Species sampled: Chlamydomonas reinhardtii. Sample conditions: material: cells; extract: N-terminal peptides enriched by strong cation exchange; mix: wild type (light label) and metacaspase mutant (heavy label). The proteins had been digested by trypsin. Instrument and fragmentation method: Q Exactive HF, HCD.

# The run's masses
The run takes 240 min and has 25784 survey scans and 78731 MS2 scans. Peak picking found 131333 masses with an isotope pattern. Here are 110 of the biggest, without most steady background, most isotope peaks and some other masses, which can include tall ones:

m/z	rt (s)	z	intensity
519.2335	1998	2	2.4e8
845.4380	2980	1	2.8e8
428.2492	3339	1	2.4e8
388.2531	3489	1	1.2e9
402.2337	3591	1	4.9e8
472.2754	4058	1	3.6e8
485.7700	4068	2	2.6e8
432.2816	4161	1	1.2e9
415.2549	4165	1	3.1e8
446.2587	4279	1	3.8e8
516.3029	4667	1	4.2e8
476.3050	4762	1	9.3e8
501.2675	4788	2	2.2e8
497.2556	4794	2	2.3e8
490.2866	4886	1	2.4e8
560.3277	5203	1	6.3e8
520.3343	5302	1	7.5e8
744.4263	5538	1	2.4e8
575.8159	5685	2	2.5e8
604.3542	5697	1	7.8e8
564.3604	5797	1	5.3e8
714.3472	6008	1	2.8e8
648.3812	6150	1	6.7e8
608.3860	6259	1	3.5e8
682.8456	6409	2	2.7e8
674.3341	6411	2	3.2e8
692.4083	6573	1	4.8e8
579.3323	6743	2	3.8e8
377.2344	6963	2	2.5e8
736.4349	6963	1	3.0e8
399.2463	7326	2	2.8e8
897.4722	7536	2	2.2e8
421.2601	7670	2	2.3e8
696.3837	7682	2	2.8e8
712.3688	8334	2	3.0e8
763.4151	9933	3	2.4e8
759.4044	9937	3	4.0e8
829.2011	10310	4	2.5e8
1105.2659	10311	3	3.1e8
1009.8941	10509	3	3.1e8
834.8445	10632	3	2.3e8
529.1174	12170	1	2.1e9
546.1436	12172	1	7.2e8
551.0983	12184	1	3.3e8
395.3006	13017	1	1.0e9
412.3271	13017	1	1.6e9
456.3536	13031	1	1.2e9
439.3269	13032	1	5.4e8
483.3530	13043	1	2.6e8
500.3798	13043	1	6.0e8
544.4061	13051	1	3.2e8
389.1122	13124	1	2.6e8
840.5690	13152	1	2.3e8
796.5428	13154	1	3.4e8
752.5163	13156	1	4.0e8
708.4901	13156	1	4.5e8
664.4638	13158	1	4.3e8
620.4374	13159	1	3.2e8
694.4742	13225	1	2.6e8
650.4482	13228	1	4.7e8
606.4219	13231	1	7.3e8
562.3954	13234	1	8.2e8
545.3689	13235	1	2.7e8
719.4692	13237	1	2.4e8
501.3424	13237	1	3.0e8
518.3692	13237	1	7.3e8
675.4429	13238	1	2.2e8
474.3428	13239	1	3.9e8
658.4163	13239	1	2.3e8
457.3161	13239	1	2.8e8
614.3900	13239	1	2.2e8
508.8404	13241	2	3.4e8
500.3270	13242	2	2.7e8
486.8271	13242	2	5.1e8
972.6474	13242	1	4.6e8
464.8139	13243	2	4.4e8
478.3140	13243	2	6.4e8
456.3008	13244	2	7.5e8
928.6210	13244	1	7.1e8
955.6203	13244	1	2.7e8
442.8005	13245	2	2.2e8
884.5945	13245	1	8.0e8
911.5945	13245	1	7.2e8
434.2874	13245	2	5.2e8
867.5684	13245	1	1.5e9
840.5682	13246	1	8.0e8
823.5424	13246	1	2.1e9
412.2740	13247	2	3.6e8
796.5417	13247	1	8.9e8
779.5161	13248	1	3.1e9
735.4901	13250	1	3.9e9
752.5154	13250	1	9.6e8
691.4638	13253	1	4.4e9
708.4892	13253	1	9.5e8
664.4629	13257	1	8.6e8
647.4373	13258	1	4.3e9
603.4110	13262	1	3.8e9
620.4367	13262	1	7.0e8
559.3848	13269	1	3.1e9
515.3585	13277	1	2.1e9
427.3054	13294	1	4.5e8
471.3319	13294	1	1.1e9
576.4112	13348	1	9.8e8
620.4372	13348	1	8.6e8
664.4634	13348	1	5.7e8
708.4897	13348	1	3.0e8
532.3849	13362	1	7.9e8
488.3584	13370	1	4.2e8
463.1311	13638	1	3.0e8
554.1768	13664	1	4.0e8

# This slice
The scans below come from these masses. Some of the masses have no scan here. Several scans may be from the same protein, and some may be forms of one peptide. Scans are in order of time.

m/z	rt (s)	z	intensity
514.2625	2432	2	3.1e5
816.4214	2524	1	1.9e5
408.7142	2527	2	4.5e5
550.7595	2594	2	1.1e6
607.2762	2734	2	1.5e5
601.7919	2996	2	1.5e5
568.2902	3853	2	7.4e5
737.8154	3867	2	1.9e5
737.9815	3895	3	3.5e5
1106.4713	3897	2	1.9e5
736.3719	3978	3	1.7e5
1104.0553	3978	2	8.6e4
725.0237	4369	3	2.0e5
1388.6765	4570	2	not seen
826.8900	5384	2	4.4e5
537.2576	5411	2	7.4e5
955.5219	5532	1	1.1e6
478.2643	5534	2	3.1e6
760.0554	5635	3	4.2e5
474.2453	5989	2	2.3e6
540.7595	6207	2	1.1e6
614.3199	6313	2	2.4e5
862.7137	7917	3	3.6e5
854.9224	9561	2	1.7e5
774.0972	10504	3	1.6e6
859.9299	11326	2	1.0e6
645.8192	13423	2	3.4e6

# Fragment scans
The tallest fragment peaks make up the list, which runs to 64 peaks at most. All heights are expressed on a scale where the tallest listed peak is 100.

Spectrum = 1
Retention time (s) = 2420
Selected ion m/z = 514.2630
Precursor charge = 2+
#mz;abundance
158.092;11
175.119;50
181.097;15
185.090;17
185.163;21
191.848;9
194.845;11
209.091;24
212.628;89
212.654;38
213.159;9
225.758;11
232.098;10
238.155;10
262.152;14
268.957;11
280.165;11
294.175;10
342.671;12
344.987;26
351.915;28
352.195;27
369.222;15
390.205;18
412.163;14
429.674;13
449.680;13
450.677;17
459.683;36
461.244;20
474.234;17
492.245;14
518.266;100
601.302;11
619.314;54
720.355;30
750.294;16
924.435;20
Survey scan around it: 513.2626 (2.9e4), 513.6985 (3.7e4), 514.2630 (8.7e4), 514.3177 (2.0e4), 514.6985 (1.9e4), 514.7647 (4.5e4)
Fragment matches: {"175.119": "y1 +R", "262.152": "y2 +S", "390.205": "y4 +GA", "461.244": "y5 +A", "518.266": "y6 +G", "619.314": "y7 +T", "720.355": "y8 +T", "209.091": "b2 +(-17.03)-QP", "158.092": "y1-17", "601.302": "y7-18", "492.245": "b5-18", "181.097": "a2", "280.165": "a3"}
Candidate: (-17.03)-QPVTTGAGASR
How sure: confident
Close rivals: none found
From: PHD-type domain-containing protein (CHLRE_02g095045v5, A0A2K3E1L1)

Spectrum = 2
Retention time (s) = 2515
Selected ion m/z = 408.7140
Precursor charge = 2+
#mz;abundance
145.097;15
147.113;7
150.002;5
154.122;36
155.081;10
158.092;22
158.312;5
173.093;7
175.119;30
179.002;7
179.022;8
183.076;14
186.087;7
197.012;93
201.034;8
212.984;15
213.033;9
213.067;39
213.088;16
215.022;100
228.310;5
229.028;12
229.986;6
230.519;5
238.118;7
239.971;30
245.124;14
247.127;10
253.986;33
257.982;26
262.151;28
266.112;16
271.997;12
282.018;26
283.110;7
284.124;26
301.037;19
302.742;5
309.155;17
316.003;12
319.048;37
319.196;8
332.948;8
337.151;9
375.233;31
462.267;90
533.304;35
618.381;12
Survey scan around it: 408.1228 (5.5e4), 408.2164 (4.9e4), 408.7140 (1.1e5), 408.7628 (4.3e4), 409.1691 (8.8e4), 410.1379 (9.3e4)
Fragment matches: {"175.119": "y1 +R", "262.151": "y2 +S", "375.233": "y3 +L", "462.267": "y4 +S", "533.304": "y5 +A", "183.076": "b2 +(-17.03)-QA", "284.124": "b3 +T", "158.092": "y1-17", "245.124": "y2-17", "266.112": "b3-18", "337.151": "b4-18", "155.081": "a2"}
Candidate: (-17.03)-QATASLSR
How sure: confident
Close rivals: none found
From: Uncharacterized protein (CHLRE_06g259100v5, A0A2K3DMK6)

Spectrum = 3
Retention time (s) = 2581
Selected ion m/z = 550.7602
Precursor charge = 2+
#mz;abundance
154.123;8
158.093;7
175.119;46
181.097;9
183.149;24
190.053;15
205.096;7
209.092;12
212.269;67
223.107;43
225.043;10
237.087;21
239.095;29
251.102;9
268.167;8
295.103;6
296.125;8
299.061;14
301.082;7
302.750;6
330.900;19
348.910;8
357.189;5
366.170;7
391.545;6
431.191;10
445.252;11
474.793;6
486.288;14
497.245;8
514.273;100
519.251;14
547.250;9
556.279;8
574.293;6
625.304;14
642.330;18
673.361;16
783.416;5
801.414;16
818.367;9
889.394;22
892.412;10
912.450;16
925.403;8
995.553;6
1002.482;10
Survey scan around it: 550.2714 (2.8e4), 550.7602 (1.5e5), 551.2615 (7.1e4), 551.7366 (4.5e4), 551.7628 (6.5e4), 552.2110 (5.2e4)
Fragment matches: {"175.119": "y1 +R", "514.273": "y4 +PNQ", "642.330": "y5 +Q", "209.092": "b2 +(-17.03)-QP", "296.125": "b3 +S", "158.093": "y1-17", "497.245": "y4-17", "625.304": "y5-17", "181.097": "a2"}
Candidate: (-17.03)-QPSYQPNQR
How sure: confident
Close rivals: none found
From: Uncharacterized protein (CHLRE_06g280050v5, A0A2K3DPK1)

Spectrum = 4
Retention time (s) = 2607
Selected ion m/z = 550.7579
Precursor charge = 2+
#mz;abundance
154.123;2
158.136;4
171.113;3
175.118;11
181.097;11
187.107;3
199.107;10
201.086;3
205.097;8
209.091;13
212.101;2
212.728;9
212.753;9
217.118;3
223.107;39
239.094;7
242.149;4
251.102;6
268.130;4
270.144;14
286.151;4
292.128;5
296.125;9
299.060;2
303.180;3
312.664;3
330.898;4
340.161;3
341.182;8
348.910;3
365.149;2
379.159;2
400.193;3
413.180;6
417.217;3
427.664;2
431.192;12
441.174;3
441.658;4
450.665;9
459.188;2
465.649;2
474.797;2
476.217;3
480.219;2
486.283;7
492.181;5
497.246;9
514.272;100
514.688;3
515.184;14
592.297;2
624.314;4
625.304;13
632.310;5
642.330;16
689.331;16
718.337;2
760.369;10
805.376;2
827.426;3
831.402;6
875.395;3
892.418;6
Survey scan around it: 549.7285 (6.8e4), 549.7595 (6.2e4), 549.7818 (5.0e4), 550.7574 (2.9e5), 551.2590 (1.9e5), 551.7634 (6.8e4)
Same precursor as scan 3 and at about the same time. Recurring here: that scan's b2, b3, y1, y4 and y5.
Fragment matches: {"175.118": "y1 +R", "303.180": "y2 +Q", "417.217": "y3 +N", "514.272": "y4 +P", "642.330": "y5 +Q", "892.418": "y7 +SY", "209.091": "b2 +(-17.03)-QP", "296.125": "b3 +S", "459.188": "b4 +Y", "286.151": "y2-17", "400.193": "y3-17", "497.246": "y4-17", "625.304": "y5-17", "875.395": "y7-17", "441.174": "b4-18", "181.097": "a2", "268.130": "a3", "431.192": "a4", "212.101": "int PN", "223.107": "int SY-28", "251.102": "int SY", "292.128": "int YQ", "340.161": "int QPN", "379.159": "int SYQ"}
Candidate: (-17.03)-QPSYQPNQR
How sure: confident
Close rivals: none found
From: Uncharacterized protein (CHLRE_06g280050v5, A0A2K3DPK1)

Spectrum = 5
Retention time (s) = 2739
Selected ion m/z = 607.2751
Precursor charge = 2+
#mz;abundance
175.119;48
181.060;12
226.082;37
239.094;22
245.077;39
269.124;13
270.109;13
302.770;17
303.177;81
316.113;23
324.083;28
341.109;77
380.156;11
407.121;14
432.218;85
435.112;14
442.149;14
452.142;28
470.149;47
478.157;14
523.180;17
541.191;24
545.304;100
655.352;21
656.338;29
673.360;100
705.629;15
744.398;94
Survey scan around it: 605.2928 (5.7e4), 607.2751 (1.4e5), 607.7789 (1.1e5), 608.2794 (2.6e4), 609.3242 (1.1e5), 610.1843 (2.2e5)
Fragment matches: {"175.119": "y1 +R", "303.177": "y2 +Q", "432.218": "y3 +E", "545.304": "y4 +L", "673.360": "y5 +Q", "744.398": "y6 +A", "226.082": "b2 +(-17.03)-QN", "341.109": "b3 +D", "470.149": "b4 +E", "541.191": "b5 +A", "655.352": "y5-18", "656.338": "y5-17", "324.083": "b3-17", "452.142": "b4-18", "523.180": "b5-18", "245.077": "int DE", "316.113": "int DEA"}
Candidate: (-17.03)-QNDEAQLEQR
How sure: confident
Close rivals: none found
From: CCD97-like C-terminal domain-containing protein (CHLRE_03g170100v5, A0A2K3DX04)

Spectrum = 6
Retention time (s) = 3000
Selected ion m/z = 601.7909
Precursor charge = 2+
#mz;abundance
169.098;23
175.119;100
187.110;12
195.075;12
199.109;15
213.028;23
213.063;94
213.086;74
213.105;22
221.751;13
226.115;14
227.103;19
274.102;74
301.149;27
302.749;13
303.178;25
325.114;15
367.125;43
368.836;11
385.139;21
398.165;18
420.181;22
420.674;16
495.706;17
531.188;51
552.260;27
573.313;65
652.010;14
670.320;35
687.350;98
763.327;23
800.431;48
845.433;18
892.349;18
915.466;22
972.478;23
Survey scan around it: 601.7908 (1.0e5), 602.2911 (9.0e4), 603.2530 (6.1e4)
Fragment matches: {"175.119": "y1 +R", "303.178": "y2 +Q", "573.313": "y5 +GNV", "687.350": "y6 +N", "800.431": "y7 +L", "915.466": "y8 +D", "972.478": "y9 +G", "670.320": "y6-17", "213.086": "b2-18", "385.139": "b4-18", "274.102": "int TGD"}
Candidate: (+42.01)-STGDLNGNVQR
How sure: confident
Close rivals: none found
From: Centrosomal protein of 44 kDa (CHLRE_02g090350v5, A0A2K3E171)

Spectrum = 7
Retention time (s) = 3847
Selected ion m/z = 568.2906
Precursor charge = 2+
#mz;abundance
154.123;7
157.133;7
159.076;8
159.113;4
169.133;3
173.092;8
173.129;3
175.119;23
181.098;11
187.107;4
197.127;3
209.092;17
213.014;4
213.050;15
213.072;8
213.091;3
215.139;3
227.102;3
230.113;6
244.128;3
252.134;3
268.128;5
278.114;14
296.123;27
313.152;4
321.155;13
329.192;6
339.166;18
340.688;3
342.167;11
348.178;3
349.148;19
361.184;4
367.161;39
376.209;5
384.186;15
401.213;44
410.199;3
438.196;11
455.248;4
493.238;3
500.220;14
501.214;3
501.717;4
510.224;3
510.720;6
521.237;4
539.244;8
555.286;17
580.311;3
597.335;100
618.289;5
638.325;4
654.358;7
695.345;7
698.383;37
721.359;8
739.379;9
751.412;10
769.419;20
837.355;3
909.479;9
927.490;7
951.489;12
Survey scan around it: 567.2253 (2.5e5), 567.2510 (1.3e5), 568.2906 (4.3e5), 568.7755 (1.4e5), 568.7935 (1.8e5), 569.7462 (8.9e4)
Fragment matches: {"175.119": "y1 +R", "401.213": "y3 +PE", "597.335": "y5 +PV", "698.383": "y6 +T", "769.419": "y7 +A", "927.490": "y9 +SA", "209.092": "b2 +(-17.03)-QP", "296.123": "b3 +S", "367.161": "b4 +A", "438.196": "b5 +A", "539.244": "b6 +T", "384.186": "y3-17", "580.311": "y5-17", "340.688": "y6-18^2", "751.412": "y7-18", "376.209": "y7-18^2", "909.479": "y9-18", "278.114": "b3-18", "349.148": "b4-18", "521.237": "b6-18", "618.289": "b7-18", "181.098": "a2", "268.128": "a3", "339.166": "a4", "410.199": "a5", "159.076": "int SA", "169.133": "int PV-28", "173.092": "int AT", "197.127": "int PV", "227.102": "int PE", "230.113": "int SAA", "244.128": "int AAT"}
Candidate: (-17.03)-QPSAATPVPER
How sure: confident
Close rivals: none found
From: Uncharacterized protein (CHLRE_24g755747v5, A0A2K3CN41)

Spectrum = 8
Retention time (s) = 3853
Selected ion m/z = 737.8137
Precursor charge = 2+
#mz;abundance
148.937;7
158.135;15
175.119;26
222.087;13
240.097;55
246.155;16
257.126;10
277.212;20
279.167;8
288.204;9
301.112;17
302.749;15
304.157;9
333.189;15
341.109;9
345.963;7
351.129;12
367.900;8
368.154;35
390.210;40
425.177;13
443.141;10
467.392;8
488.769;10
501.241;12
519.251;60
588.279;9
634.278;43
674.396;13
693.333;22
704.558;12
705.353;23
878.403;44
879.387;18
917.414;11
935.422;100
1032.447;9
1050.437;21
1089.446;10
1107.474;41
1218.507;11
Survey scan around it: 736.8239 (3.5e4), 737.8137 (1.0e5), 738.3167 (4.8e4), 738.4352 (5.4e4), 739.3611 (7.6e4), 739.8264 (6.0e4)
Fragment matches: {"175.119": "y1 +R", "246.155": "y2 +A", "333.189": "y3 +S", "390.210": "y4 +G", "519.251": "y5 +E", "634.278": "y6 +D", "878.403": "y8 +PF", "935.422": "y9 +G", "1050.437": "y10 +D", "1107.474": "y11 +G", "240.097": "b2 +(-17.03)-QQ", "368.154": "b3 +Q", "425.177": "b4 +G", "501.241": "y5-18", "917.414": "y9-18", "1032.447": "y10-18", "1089.446": "y11-18", "1218.507": "y12-17", "222.087": "b2-18", "351.129": "b3-17", "257.126": "int QQ", "301.112": "int QGD"}
Candidate: (-17.03)-QQQGDGPFDEGSAR
How sure: confident
Close rivals: none found
From: Uncharacterized protein (CHLRE_24g755747v5, A0A2K3CN41)

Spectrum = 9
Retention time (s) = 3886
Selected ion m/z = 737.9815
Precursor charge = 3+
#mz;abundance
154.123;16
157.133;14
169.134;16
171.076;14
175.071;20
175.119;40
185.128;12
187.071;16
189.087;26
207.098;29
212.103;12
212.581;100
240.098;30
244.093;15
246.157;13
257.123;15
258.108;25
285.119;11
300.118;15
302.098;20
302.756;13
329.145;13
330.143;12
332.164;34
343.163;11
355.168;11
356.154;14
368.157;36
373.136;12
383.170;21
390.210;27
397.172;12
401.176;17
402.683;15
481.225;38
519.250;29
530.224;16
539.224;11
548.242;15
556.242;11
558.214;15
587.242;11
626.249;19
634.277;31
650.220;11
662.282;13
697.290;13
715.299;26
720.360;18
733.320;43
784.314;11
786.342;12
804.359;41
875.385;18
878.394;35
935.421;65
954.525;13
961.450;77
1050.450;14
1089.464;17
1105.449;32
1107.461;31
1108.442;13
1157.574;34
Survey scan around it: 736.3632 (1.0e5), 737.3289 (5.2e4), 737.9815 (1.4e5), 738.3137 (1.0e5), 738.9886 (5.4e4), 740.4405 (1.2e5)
Fragment matches: {"207.098": "y2 +ST", "185.128": "b2 +AI", "332.164": "b3 +M(+15.99)", "548.242": "b5 +SE", "662.282": "b7 +GG", "733.320": "b8 +A", "804.359": "b9 +A", "1105.449": "b12 +ADD", "189.087": "y2-18", "530.224": "b5-18", "786.342": "b9-18", "157.133": "a2", "244.093": "int EGG", "257.123": "int GGAA", "258.108": "int AAD", "302.098": "int ADD", "329.145": "int AAAD", "343.163": "int DVGA", "373.136": "int AADD"}
Candidate: AIM(+15.99)SEGGAAADDVGADAGGSGAASST
How sure: fairly confident
Close rivals: none found
From: ShKT domain-containing protein (CHLRE_04g218500v5, A0A2K3DU29)

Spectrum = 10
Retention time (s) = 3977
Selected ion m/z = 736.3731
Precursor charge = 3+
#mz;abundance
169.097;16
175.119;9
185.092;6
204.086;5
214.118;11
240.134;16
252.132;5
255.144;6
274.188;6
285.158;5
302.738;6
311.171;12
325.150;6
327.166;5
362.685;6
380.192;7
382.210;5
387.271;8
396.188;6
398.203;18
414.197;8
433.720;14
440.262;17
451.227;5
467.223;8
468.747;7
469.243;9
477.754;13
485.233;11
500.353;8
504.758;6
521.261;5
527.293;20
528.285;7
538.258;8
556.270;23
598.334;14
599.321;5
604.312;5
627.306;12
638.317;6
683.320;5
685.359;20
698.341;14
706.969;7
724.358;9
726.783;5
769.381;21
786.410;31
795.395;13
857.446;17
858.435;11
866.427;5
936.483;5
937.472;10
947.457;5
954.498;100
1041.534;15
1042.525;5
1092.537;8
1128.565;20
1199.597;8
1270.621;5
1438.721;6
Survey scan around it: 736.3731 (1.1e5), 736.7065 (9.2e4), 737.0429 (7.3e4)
Fragment matches: {"175.119": "y1 +R", "440.262": "y4 +PAP", "527.293": "y5 +S", "598.334": "y6 +A", "685.359": "y7 +S", "786.410": "y8 +T", "857.446": "y9 +A", "954.498": "y10 +P", "477.754": "y10^2", "1041.534": "y11 +S", "521.261": "y11^2", "1128.565": "y12 +S", "1199.597": "y13 +A", "1270.621": "y14 +A", "1438.721": "y16 +PA", "214.118": "b3 +AAA", "311.171": "b4 +P", "398.203": "b5 +S", "485.233": "b6 +S", "556.270": "b7 +A", "627.306": "b8 +A", "698.341": "b9 +A", "769.381": "b10 +A", "866.427": "b11 +P", "937.472": "b12 +A", "255.144": "y2-17", "936.483": "y10-18", "468.747": "y10-18^2", "469.243": "y10-17^2", "380.192": "b5-18", "467.223": "b6-18", "538.258": "b7-18", "169.097": "int AP", "185.092": "int PS", "240.134": "int AAP", "285.158": "int AAAA", "327.166": "int AAPS", "414.197": "int PSSAA"}
Candidate: AAAPSSAAAAPAAASSPATSASPAPR
How sure: confident
Close rivals: none found
From: Peroxisome biogenesis 22-like (CHLRE_06g283150v5, A0A2K3DPS4)

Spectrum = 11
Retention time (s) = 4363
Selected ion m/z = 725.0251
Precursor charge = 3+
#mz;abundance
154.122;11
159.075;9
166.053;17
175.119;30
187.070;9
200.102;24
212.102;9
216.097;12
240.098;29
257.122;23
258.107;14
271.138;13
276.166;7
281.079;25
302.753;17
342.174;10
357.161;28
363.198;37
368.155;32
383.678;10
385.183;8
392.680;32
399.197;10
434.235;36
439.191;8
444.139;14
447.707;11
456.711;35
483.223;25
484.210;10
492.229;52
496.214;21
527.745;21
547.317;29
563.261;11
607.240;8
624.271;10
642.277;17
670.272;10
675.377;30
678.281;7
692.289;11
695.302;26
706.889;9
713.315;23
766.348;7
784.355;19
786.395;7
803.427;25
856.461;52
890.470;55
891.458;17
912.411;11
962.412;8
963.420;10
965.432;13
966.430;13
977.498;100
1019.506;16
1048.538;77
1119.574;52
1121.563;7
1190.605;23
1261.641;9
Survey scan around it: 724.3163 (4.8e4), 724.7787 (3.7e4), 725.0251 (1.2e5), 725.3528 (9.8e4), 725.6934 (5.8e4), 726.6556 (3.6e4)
Fragment matches: {"175.119": "y1 +R", "276.166": "y2 +T", "363.198": "y3 +S", "434.235": "y4 +A", "547.317": "y5 +L", "675.377": "y6 +Q", "803.427": "y7 +Q", "890.470": "y8 +S", "977.498": "y9 +S", "1048.538": "y10 +A", "1119.574": "y11 +A", "1190.605": "y12 +A", "1261.641": "y13 +A", "258.107": "b2 +EQ", "642.277": "b5 +QQQ", "713.315": "b6 +A", "784.355": "b7 +A", "912.411": "b8 +Q", "786.395": "y7-17", "240.098": "b2-18", "368.155": "b3-18", "496.214": "b4-18", "624.271": "b5-18", "695.302": "b6-18", "766.348": "b7-18", "965.432": "b9-18", "966.430": "b9-17", "159.075": "int AS", "200.102": "int QA", "216.097": "int SQ", "257.122": "int QQ", "271.138": "int QAA", "342.174": "int AAQA", "385.183": "int QQQ", "399.197": "int QQAA"}
Candidate: EQQQQAAQAAAASSQQLASTR
How sure: confident
Close rivals: none found
From: Uncharacterized protein (CHLRE_06g259100v5, A0A2K3DMK6)

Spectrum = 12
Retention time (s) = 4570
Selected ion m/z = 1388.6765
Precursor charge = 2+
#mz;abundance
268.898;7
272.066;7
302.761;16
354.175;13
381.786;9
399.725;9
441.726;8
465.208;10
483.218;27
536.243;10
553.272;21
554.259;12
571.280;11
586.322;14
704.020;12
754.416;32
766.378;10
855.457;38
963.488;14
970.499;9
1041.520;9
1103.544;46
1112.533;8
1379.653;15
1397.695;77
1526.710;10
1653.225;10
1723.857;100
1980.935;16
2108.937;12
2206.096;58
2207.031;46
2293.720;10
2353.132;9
Fragment matches: {"586.322": "y6", "754.416": "y8 +PA", "855.457": "y9 +T", "970.499": "y10 +D", "1041.520": "y11 +A", "1397.695": "y15", "1723.857": "y18 +PTQ", "1980.935": "y21 +GAE", "2206.096": "y24 +PGA", "1103.544": "y24^2", "571.280": "b7", "1379.653": "b16", "354.175": "b5-18", "483.218": "b6-17", "553.272": "b7-18", "554.259": "b7-17"}
Candidate: SVGGAQAPGAGAEPTQPSTAADTPAPTAAAR
How sure: fairly confident
Close rivals: none found
From: Uncharacterized protein (CHLRE_06g280050v5, A0A2K3DPK1)

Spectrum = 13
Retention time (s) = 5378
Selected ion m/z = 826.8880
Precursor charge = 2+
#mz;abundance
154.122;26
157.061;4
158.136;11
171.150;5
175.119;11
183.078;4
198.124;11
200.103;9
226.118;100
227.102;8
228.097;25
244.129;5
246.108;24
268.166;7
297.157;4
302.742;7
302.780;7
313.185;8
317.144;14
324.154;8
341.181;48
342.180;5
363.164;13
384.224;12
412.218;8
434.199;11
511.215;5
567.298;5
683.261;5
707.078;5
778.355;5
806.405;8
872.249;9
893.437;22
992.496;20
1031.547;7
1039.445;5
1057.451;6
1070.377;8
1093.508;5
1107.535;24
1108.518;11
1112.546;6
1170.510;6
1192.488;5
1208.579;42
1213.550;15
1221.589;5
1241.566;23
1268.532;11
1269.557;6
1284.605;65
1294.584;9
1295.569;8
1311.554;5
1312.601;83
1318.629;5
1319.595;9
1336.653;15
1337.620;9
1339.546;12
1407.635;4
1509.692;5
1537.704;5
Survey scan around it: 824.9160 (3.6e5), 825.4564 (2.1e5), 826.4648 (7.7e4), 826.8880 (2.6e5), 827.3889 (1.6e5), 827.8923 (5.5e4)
Fragment matches: -
Candidate: unassigned

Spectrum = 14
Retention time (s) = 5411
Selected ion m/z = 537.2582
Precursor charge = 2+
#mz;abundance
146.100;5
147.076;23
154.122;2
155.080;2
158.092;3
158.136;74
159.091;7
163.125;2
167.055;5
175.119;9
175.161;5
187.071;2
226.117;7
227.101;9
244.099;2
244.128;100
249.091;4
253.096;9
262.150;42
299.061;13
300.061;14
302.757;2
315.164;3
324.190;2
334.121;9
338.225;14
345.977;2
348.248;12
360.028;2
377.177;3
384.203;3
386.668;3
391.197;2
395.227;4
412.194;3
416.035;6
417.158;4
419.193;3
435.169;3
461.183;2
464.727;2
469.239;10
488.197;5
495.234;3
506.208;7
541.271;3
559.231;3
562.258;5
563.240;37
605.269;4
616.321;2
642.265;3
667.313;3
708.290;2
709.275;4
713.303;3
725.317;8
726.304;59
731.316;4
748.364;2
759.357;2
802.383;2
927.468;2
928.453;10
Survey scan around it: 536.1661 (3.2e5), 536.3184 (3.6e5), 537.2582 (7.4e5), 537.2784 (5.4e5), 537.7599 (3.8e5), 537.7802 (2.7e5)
Fragment matches: {"147.076": "y1 +Q", "244.128": "y2 +P", "315.164": "y3 +A", "469.239": "y5 +PG", "334.121": "b2 +WM(+15.99)", "435.169": "b3 +T", "506.208": "b4 +A", "605.269": "b5 +V", "759.357": "b7 +PG", "226.117": "y2-18", "227.101": "y2-17", "417.158": "b3-18", "488.197": "b4-18", "541.271": "b5-64", "419.193": "int M(+15.99)TAV", "159.091": "imm. W"}
Candidate: WM(+15.99)TAVPGAPQ
How sure: fairly confident
Close rivals: none found
From: Uncharacterized protein (CHLRE_02g099650v5, A0A2K3E261)

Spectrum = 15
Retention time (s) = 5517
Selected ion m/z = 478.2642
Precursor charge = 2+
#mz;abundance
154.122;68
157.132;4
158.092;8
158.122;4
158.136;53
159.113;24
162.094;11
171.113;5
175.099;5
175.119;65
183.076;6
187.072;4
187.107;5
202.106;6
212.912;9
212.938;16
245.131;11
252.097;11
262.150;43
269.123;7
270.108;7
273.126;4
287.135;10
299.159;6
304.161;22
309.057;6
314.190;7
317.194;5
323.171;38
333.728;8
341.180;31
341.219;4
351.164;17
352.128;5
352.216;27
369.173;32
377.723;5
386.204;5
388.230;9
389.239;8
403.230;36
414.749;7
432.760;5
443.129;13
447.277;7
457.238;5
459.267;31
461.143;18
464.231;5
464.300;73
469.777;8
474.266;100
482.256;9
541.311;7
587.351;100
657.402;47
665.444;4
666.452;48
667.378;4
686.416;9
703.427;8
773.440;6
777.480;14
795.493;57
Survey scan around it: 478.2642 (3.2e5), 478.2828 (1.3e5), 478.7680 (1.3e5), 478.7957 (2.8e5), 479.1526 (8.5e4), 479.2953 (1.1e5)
Fragment matches: {"175.119": "y1 +R", "304.161": "y2 +E", "403.230": "y3 +V", "474.266": "y4 +A", "587.351": "y5 +L", "686.416": "y6 +V", "183.076": "b2 +(-17.03)-QA", "270.108": "b3 +S", "369.173": "b4 +V", "482.256": "b5 +L", "158.092": "y1-17", "287.135": "y2-17", "386.204": "y3-17", "457.238": "y4-17", "252.097": "b3-18", "351.164": "b4-18", "341.180": "a4"}
Candidate: (-17.03)-QASVLAVER
How sure: confident
Close rivals: none found
From: T-complex protein 1 subunit eta (CHLRE_01g026550v5, A0A2K3E6E9)

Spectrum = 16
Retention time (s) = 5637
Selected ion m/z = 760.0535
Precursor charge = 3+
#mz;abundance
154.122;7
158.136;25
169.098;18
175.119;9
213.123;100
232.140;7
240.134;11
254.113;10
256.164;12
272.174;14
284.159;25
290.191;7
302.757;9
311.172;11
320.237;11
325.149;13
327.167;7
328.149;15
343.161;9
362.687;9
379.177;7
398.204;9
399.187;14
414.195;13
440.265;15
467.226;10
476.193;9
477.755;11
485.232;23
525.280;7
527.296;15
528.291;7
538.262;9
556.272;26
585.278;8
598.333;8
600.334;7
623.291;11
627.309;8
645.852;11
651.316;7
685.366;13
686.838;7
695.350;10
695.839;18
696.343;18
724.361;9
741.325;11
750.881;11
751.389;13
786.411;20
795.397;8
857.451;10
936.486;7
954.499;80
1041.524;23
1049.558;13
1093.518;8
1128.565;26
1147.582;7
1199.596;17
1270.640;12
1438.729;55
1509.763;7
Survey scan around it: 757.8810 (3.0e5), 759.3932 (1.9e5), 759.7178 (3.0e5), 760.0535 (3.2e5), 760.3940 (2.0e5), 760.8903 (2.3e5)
Fragment matches: {"598.333": "y6", "857.451": "y9 +TSA", "954.499": "y10 +P", "477.755": "y10^2", "1199.596": "y13 +SSA", "1270.640": "y14 +A", "1509.763": "y17 +PAA", "311.172": "b4", "398.204": "b5 +S", "485.232": "b6 +S", "556.272": "b7 +A", "627.309": "b8 +A", "936.486": "y10-18", "467.226": "b6-18", "538.262": "b7-18", "240.134": "int AAP", "327.167": "int AAPS", "343.161": "int APSS", "414.195": "int PSSAA"}
Candidate: AAAPSSAAAAPAAASSAPTSASPAPRA
How sure: leaning
Close rivals: AAAPSSAAAAPAAASSPATSASPAPRA (doubtful)
Two adjacent residues could be the other way round.

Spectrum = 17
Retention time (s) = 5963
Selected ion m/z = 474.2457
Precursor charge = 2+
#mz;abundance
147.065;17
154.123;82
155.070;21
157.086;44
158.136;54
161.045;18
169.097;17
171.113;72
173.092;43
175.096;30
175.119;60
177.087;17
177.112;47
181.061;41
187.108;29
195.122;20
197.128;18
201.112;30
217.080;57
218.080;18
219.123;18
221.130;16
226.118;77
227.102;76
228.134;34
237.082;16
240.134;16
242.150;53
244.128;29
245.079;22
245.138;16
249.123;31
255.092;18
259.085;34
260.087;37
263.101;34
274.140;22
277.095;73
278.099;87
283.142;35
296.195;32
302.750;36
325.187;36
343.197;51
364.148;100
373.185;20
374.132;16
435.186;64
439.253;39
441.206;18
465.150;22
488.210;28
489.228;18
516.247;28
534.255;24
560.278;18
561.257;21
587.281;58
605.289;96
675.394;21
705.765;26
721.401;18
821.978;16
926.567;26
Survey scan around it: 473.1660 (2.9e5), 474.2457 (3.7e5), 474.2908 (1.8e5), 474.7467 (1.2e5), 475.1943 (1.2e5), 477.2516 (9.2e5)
Fragment matches: {"244.128": "y2 +QP", "171.113": "b2 +VA", "242.150": "b3 +A", "343.197": "b4 +T", "605.289": "b6 +FD", "226.118": "y2-18", "227.102": "y2-17", "325.187": "b4-18", "587.281": "b6-18", "364.148": "int TFD", "435.186": "int ATFD"}
Candidate: VAATFDVQP
How sure: leaning
Close rivals: none found
From: PsbP C-terminal domain-containing protein (CHLRE_16g678851v5, A0A2K3CV74), if the peptide is right

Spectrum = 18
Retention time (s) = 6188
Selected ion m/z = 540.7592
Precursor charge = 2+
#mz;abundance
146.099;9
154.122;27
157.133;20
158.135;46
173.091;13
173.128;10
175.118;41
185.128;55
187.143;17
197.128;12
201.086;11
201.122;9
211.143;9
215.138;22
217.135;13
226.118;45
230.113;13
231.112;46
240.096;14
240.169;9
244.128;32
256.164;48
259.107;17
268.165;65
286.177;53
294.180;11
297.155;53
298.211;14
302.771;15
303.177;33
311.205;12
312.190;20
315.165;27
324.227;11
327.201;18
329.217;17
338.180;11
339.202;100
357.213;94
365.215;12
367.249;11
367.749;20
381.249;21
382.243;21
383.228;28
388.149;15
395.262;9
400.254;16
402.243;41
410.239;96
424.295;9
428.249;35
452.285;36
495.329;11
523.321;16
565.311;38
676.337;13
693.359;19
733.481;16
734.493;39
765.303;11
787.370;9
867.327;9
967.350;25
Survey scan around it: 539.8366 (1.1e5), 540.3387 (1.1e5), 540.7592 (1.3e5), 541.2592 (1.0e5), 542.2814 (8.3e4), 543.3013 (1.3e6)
Fragment matches: {"175.118": "y1 +R", "303.177": "y2 +Q", "402.243": "y3 +V", "565.311": "y4 +Y", "693.359": "y5 +Q", "259.107": "b2 +(-17.03)-QF", "388.149": "b3 +E", "676.337": "y5-17", "231.112": "a2"}
Candidate: (-17.03)-QFEQYVQR
How sure: confident
Close rivals: none found
From: UBC core domain-containing protein (CHLRE_08g370850v5, A0A2K3DH96)

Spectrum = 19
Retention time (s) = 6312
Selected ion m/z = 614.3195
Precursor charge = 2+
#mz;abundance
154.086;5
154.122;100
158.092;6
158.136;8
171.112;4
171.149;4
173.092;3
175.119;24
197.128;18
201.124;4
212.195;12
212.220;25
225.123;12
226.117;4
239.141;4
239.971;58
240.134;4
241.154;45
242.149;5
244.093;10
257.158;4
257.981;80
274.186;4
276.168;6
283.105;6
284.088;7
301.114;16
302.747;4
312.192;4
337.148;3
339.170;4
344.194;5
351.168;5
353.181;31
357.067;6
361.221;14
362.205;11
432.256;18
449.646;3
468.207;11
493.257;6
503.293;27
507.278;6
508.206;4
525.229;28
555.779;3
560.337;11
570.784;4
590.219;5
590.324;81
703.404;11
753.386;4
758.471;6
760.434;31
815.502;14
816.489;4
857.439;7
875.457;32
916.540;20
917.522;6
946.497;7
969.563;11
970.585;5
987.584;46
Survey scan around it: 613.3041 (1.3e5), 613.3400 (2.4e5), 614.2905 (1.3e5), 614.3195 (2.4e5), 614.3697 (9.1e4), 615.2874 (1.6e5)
Fragment matches: {"175.119": "y1 +R", "274.186": "y2 +V", "361.221": "y3 +S", "432.256": "y4 +A", "503.293": "y5 +A", "590.324": "y6 +S", "703.404": "y7 +L", "760.434": "y8 +G", "875.457": "y9 +D", "225.123": "b2 +(-17.03)-QL", "353.181": "b3 +Q", "468.207": "b4 +D", "525.229": "b5 +G", "158.092": "y1-17", "257.158": "y2-17", "344.194": "y3-17", "857.439": "y9-18", "493.257": "y10-18^2", "508.206": "b5-17", "197.128": "a2", "301.114": "int QDG"}
Candidate: (-17.03)-QLQDGLSAASVR
How sure: confident
Close rivals: none found
From: Putative sphingomylinase (SM, Q0ZAI8)

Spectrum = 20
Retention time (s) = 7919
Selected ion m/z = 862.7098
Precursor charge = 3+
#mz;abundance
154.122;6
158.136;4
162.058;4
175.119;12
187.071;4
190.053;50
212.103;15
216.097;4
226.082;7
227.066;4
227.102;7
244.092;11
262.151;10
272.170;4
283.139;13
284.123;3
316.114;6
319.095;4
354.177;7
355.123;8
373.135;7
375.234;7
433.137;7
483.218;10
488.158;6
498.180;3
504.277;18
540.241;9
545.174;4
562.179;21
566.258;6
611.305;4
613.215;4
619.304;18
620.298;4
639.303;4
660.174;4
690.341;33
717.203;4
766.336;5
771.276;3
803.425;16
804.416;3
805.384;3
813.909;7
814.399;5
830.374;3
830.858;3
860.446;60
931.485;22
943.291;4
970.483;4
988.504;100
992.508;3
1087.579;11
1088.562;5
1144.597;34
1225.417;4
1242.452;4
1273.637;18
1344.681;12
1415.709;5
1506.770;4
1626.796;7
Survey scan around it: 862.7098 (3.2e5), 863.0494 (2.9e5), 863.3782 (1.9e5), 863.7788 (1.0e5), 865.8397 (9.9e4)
Fragment matches: {"175.119": "y1 +R", "262.151": "y2 +S", "375.234": "y3 +I", "504.277": "y4 +E", "619.304": "y5 +D", "690.341": "y6 +A", "803.425": "y7 +L", "860.446": "y8 +G", "931.485": "y9 +A", "988.504": "y10 +G", "1087.579": "y11 +V", "1144.597": "y12 +G", "1273.637": "y13 +E", "1344.681": "y14 +A", "1415.709": "y15 +A", "1626.796": "y17 +PN", "813.909": "y17^2", "190.053": "b1 +(+42.01)-M(+15.99)", "319.095": "b2 +E", "433.137": "b3 +N", "562.179": "b4 +E", "1242.452": "b11", "498.180": "b4-64", "660.174": "b5-17", "717.203": "b6-17", "943.291": "b8-17", "1225.417": "b11-17", "162.058": "a1", "187.071": "int EG", "212.103": "int PN", "216.097": "int EN-28", "226.082": "int EN-18", "227.102": "int PE", "244.092": "int EN", "283.139": "int PNA", "284.123": "int GPE", "316.114": "int ADE", "354.177": "int PNAA", "355.123": "int ENE-18", "373.135": "int ENE", "483.218": "int PNAAE", "540.241": "int PNAAEG"}
Candidate: (+42.01)-M(+15.99)ENEDGPEPNAAEGVGAGLADEISR
How sure: confident
Close rivals: none found
From: Raptor N-terminal CASPase-like domain-containing protein (CHLRE_08g371957v5, A0A2K3DHD1)

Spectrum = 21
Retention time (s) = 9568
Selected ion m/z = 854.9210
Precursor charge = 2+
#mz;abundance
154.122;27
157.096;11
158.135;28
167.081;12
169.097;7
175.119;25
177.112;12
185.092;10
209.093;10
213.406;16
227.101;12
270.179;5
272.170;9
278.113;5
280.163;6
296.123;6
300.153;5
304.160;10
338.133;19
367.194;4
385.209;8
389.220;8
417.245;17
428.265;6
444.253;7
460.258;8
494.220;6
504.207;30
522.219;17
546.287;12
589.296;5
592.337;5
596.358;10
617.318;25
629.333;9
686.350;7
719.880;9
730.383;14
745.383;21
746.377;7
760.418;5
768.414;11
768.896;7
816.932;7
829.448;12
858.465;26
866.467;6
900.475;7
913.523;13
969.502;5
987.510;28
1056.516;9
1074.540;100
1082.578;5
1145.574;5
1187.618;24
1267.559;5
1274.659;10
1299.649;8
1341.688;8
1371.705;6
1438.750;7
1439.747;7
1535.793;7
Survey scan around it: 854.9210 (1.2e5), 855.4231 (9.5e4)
Fragment matches: {"175.119": "y1 +R", "304.160": "y2 +E", "417.245": "y3 +I", "546.287": "y4 +E", "617.318": "y5 +A", "745.383": "y6 +Q", "858.465": "y7 +L", "987.510": "y8 +E", "1074.540": "y9 +S", "1187.618": "y10 +L", "1274.659": "y11 +S", "1371.705": "y12 +P", "686.350": "y12^2", "209.093": "b2 +(-17.03)-QP", "338.133": "b3 +E", "522.219": "b5 +PS", "969.502": "y8-18", "1056.516": "y9-18", "504.207": "b5-18", "494.220": "a5", "157.096": "int PS-28", "167.081": "int PS-18", "185.092": "int PS", "227.101": "int PE", "385.209": "int PSLS"}
Candidate: (-17.03)-QPEPSLSELQAEIER
How sure: confident
Close rivals: none found
From: Dynein axonemal heavy chain 7 (CHLRE_02g141606v5, A0A2K3E486)

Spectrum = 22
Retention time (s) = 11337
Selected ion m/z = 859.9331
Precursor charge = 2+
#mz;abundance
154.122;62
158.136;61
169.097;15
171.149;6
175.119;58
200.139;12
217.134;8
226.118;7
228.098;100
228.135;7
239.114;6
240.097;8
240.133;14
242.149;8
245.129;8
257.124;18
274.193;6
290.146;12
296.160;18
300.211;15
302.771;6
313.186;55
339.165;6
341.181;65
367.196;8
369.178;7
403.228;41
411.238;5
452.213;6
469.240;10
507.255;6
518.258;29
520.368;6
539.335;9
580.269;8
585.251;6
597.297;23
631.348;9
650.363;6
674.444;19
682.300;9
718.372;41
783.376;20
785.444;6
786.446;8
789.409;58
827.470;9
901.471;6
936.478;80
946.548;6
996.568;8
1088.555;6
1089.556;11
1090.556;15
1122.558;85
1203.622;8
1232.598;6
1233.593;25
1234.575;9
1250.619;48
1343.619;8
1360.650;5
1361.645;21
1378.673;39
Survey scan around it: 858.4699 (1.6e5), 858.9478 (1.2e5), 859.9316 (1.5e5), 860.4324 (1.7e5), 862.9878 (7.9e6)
Fragment matches: {"175.119": "y1 +R", "290.146": "y2 +D", "403.228": "y3 +I", "518.258": "y4 +D", "718.372": "y6 +SI", "789.409": "y7 +A", "936.478": "y8 +F", "1122.558": "y9 +W", "1250.619": "y10 +Q", "1378.673": "y11 +Q", "228.098": "b2 +(+42.01)-AN", "341.181": "b3 +I", "469.240": "b4 +Q", "597.297": "b5 +Q", "783.376": "b6 +W", "1232.598": "y10-18", "1233.593": "y10-17", "1361.645": "y11-17", "452.213": "b4-17", "580.269": "b5-17", "313.186": "a3", "200.139": "int NI-28", "228.135": "int NI", "242.149": "int IQ", "257.124": "int QQ"}
Candidate: (+42.01)-ANIQQWFASIDIDR
How sure: confident
Close rivals: none found
From: EF-hand domain-containing protein (CHLRE_03g200050v5, A8IXR0)

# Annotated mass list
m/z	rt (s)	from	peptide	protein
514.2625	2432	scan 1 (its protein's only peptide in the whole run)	(-17.03)-QPVTTGAGASR	PHD-type domain-containing protein (A0A2K3E1L1) (rests on one peptide)
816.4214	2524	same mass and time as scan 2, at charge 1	(-17.03)-QATASLSR	Uncharacterized protein (A0A2K3DMK6)
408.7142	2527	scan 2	(-17.03)-QATASLSR	Uncharacterized protein (A0A2K3DMK6)
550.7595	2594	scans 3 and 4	(-17.03)-QPSYQPNQR	Uncharacterized protein (A0A2K3DPK1)
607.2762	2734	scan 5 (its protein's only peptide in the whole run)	(-17.03)-QNDEAQLEQR	CCD97-like C-terminal domain-containing protein (A0A2K3DX04) (rests on one peptide)
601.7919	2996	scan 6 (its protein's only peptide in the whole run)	(+42.01)-STGDLNGNVQR	Centrosomal protein of 44 kDa (A0A2K3E171) (rests on one peptide)
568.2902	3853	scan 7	(-17.03)-QPSAATPVPER	Uncharacterized protein (A0A2K3CN41)
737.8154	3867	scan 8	(-17.03)-QQQGDGPFDEGSAR	Uncharacterized protein (A0A2K3CN41)
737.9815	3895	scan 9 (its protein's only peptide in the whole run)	AIM(+15.99)SEGGAAADDVGADAGGSGAASST	ShKT domain-containing protein (A0A2K3DU29) (rests on one peptide)
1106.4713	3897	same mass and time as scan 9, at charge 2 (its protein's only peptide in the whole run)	AIM(+15.99)SEGGAAADDVGADAGGSGAASST	ShKT domain-containing protein (A0A2K3DU29) (rests on one peptide)
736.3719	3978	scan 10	AAAPSSAAAAPAAASSPATSASPAPR	Peroxisome biogenesis 22-like (A0A2K3DPS4)
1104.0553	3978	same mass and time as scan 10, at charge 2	AAAPSSAAAAPAAASSPATSASPAPR	Peroxisome biogenesis 22-like (A0A2K3DPS4)
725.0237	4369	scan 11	EQQQQAAQAAAASSQQLASTR	Uncharacterized protein (A0A2K3DMK6)
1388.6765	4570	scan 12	SVGGAQAPGAGAEPTQPSTAADTPAPTAAAR	Uncharacterized protein (A0A2K3DPK1)
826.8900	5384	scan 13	no label	-
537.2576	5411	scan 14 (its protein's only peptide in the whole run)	WM(+15.99)TAVPGAPQ	Uncharacterized protein (A0A2K3E261) (rests on one peptide)
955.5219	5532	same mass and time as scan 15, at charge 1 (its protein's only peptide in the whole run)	(-17.03)-QASVLAVER	T-complex protein 1 subunit eta (A0A2K3E6E9) (rests on one peptide)
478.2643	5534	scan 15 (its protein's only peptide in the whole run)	(-17.03)-QASVLAVER	T-complex protein 1 subunit eta (A0A2K3E6E9) (rests on one peptide)
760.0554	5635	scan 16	AAAPSSAAAAPAAASSAPTSASPAPRA (uncertain)	-
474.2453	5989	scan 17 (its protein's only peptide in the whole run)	VAATFDVQP (uncertain)	PsbP C-terminal domain-containing protein (A0A2K3CV74), if the peptide is right (rests on one peptide)
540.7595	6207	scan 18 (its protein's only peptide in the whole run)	(-17.03)-QFEQYVQR	UBC core domain-containing protein (A0A2K3DH96) (rests on one peptide)
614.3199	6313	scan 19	(-17.03)-QLQDGLSAASVR	Putative sphingomylinase (Q0ZAI8)
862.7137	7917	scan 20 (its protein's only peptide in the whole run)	(+42.01)-M(+15.99)ENEDGPEPNAAEGVGAGLADEISR	Raptor N-terminal CASPase-like domain-containing protein (A0A2K3DHD1) (rests on one peptide)
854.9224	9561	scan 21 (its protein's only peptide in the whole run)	(-17.03)-QPEPSLSELQAEIER	Dynein axonemal heavy chain 7 (A0A2K3E486) (rests on one peptide)
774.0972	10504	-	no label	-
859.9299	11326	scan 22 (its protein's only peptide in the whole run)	(+42.01)-ANIQQWFASIDIDR	EF-hand domain-containing protein (A8IXR0) (rests on one peptide)
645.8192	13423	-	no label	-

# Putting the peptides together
- Scans 2 and 11: 2 peptides of Uncharacterized protein (CHLRE_06g259100v5, A0A2K3DMK6). These scans cover residues 640-647 and 884-904 of its 1304 residues.
- Scans 3, 4 and 12: 2 peptides of Uncharacterized protein (CHLRE_06g280050v5, A0A2K3DPK1). These scans cover residues 190-198 and 1599-1629 of its 1861 residues.
- Scans 7 and 8: 2 peptides of Uncharacterized protein (CHLRE_24g755747v5, A0A2K3CN41). These scans cover residues 297-310 and 1334-1344 of its 1545 residues.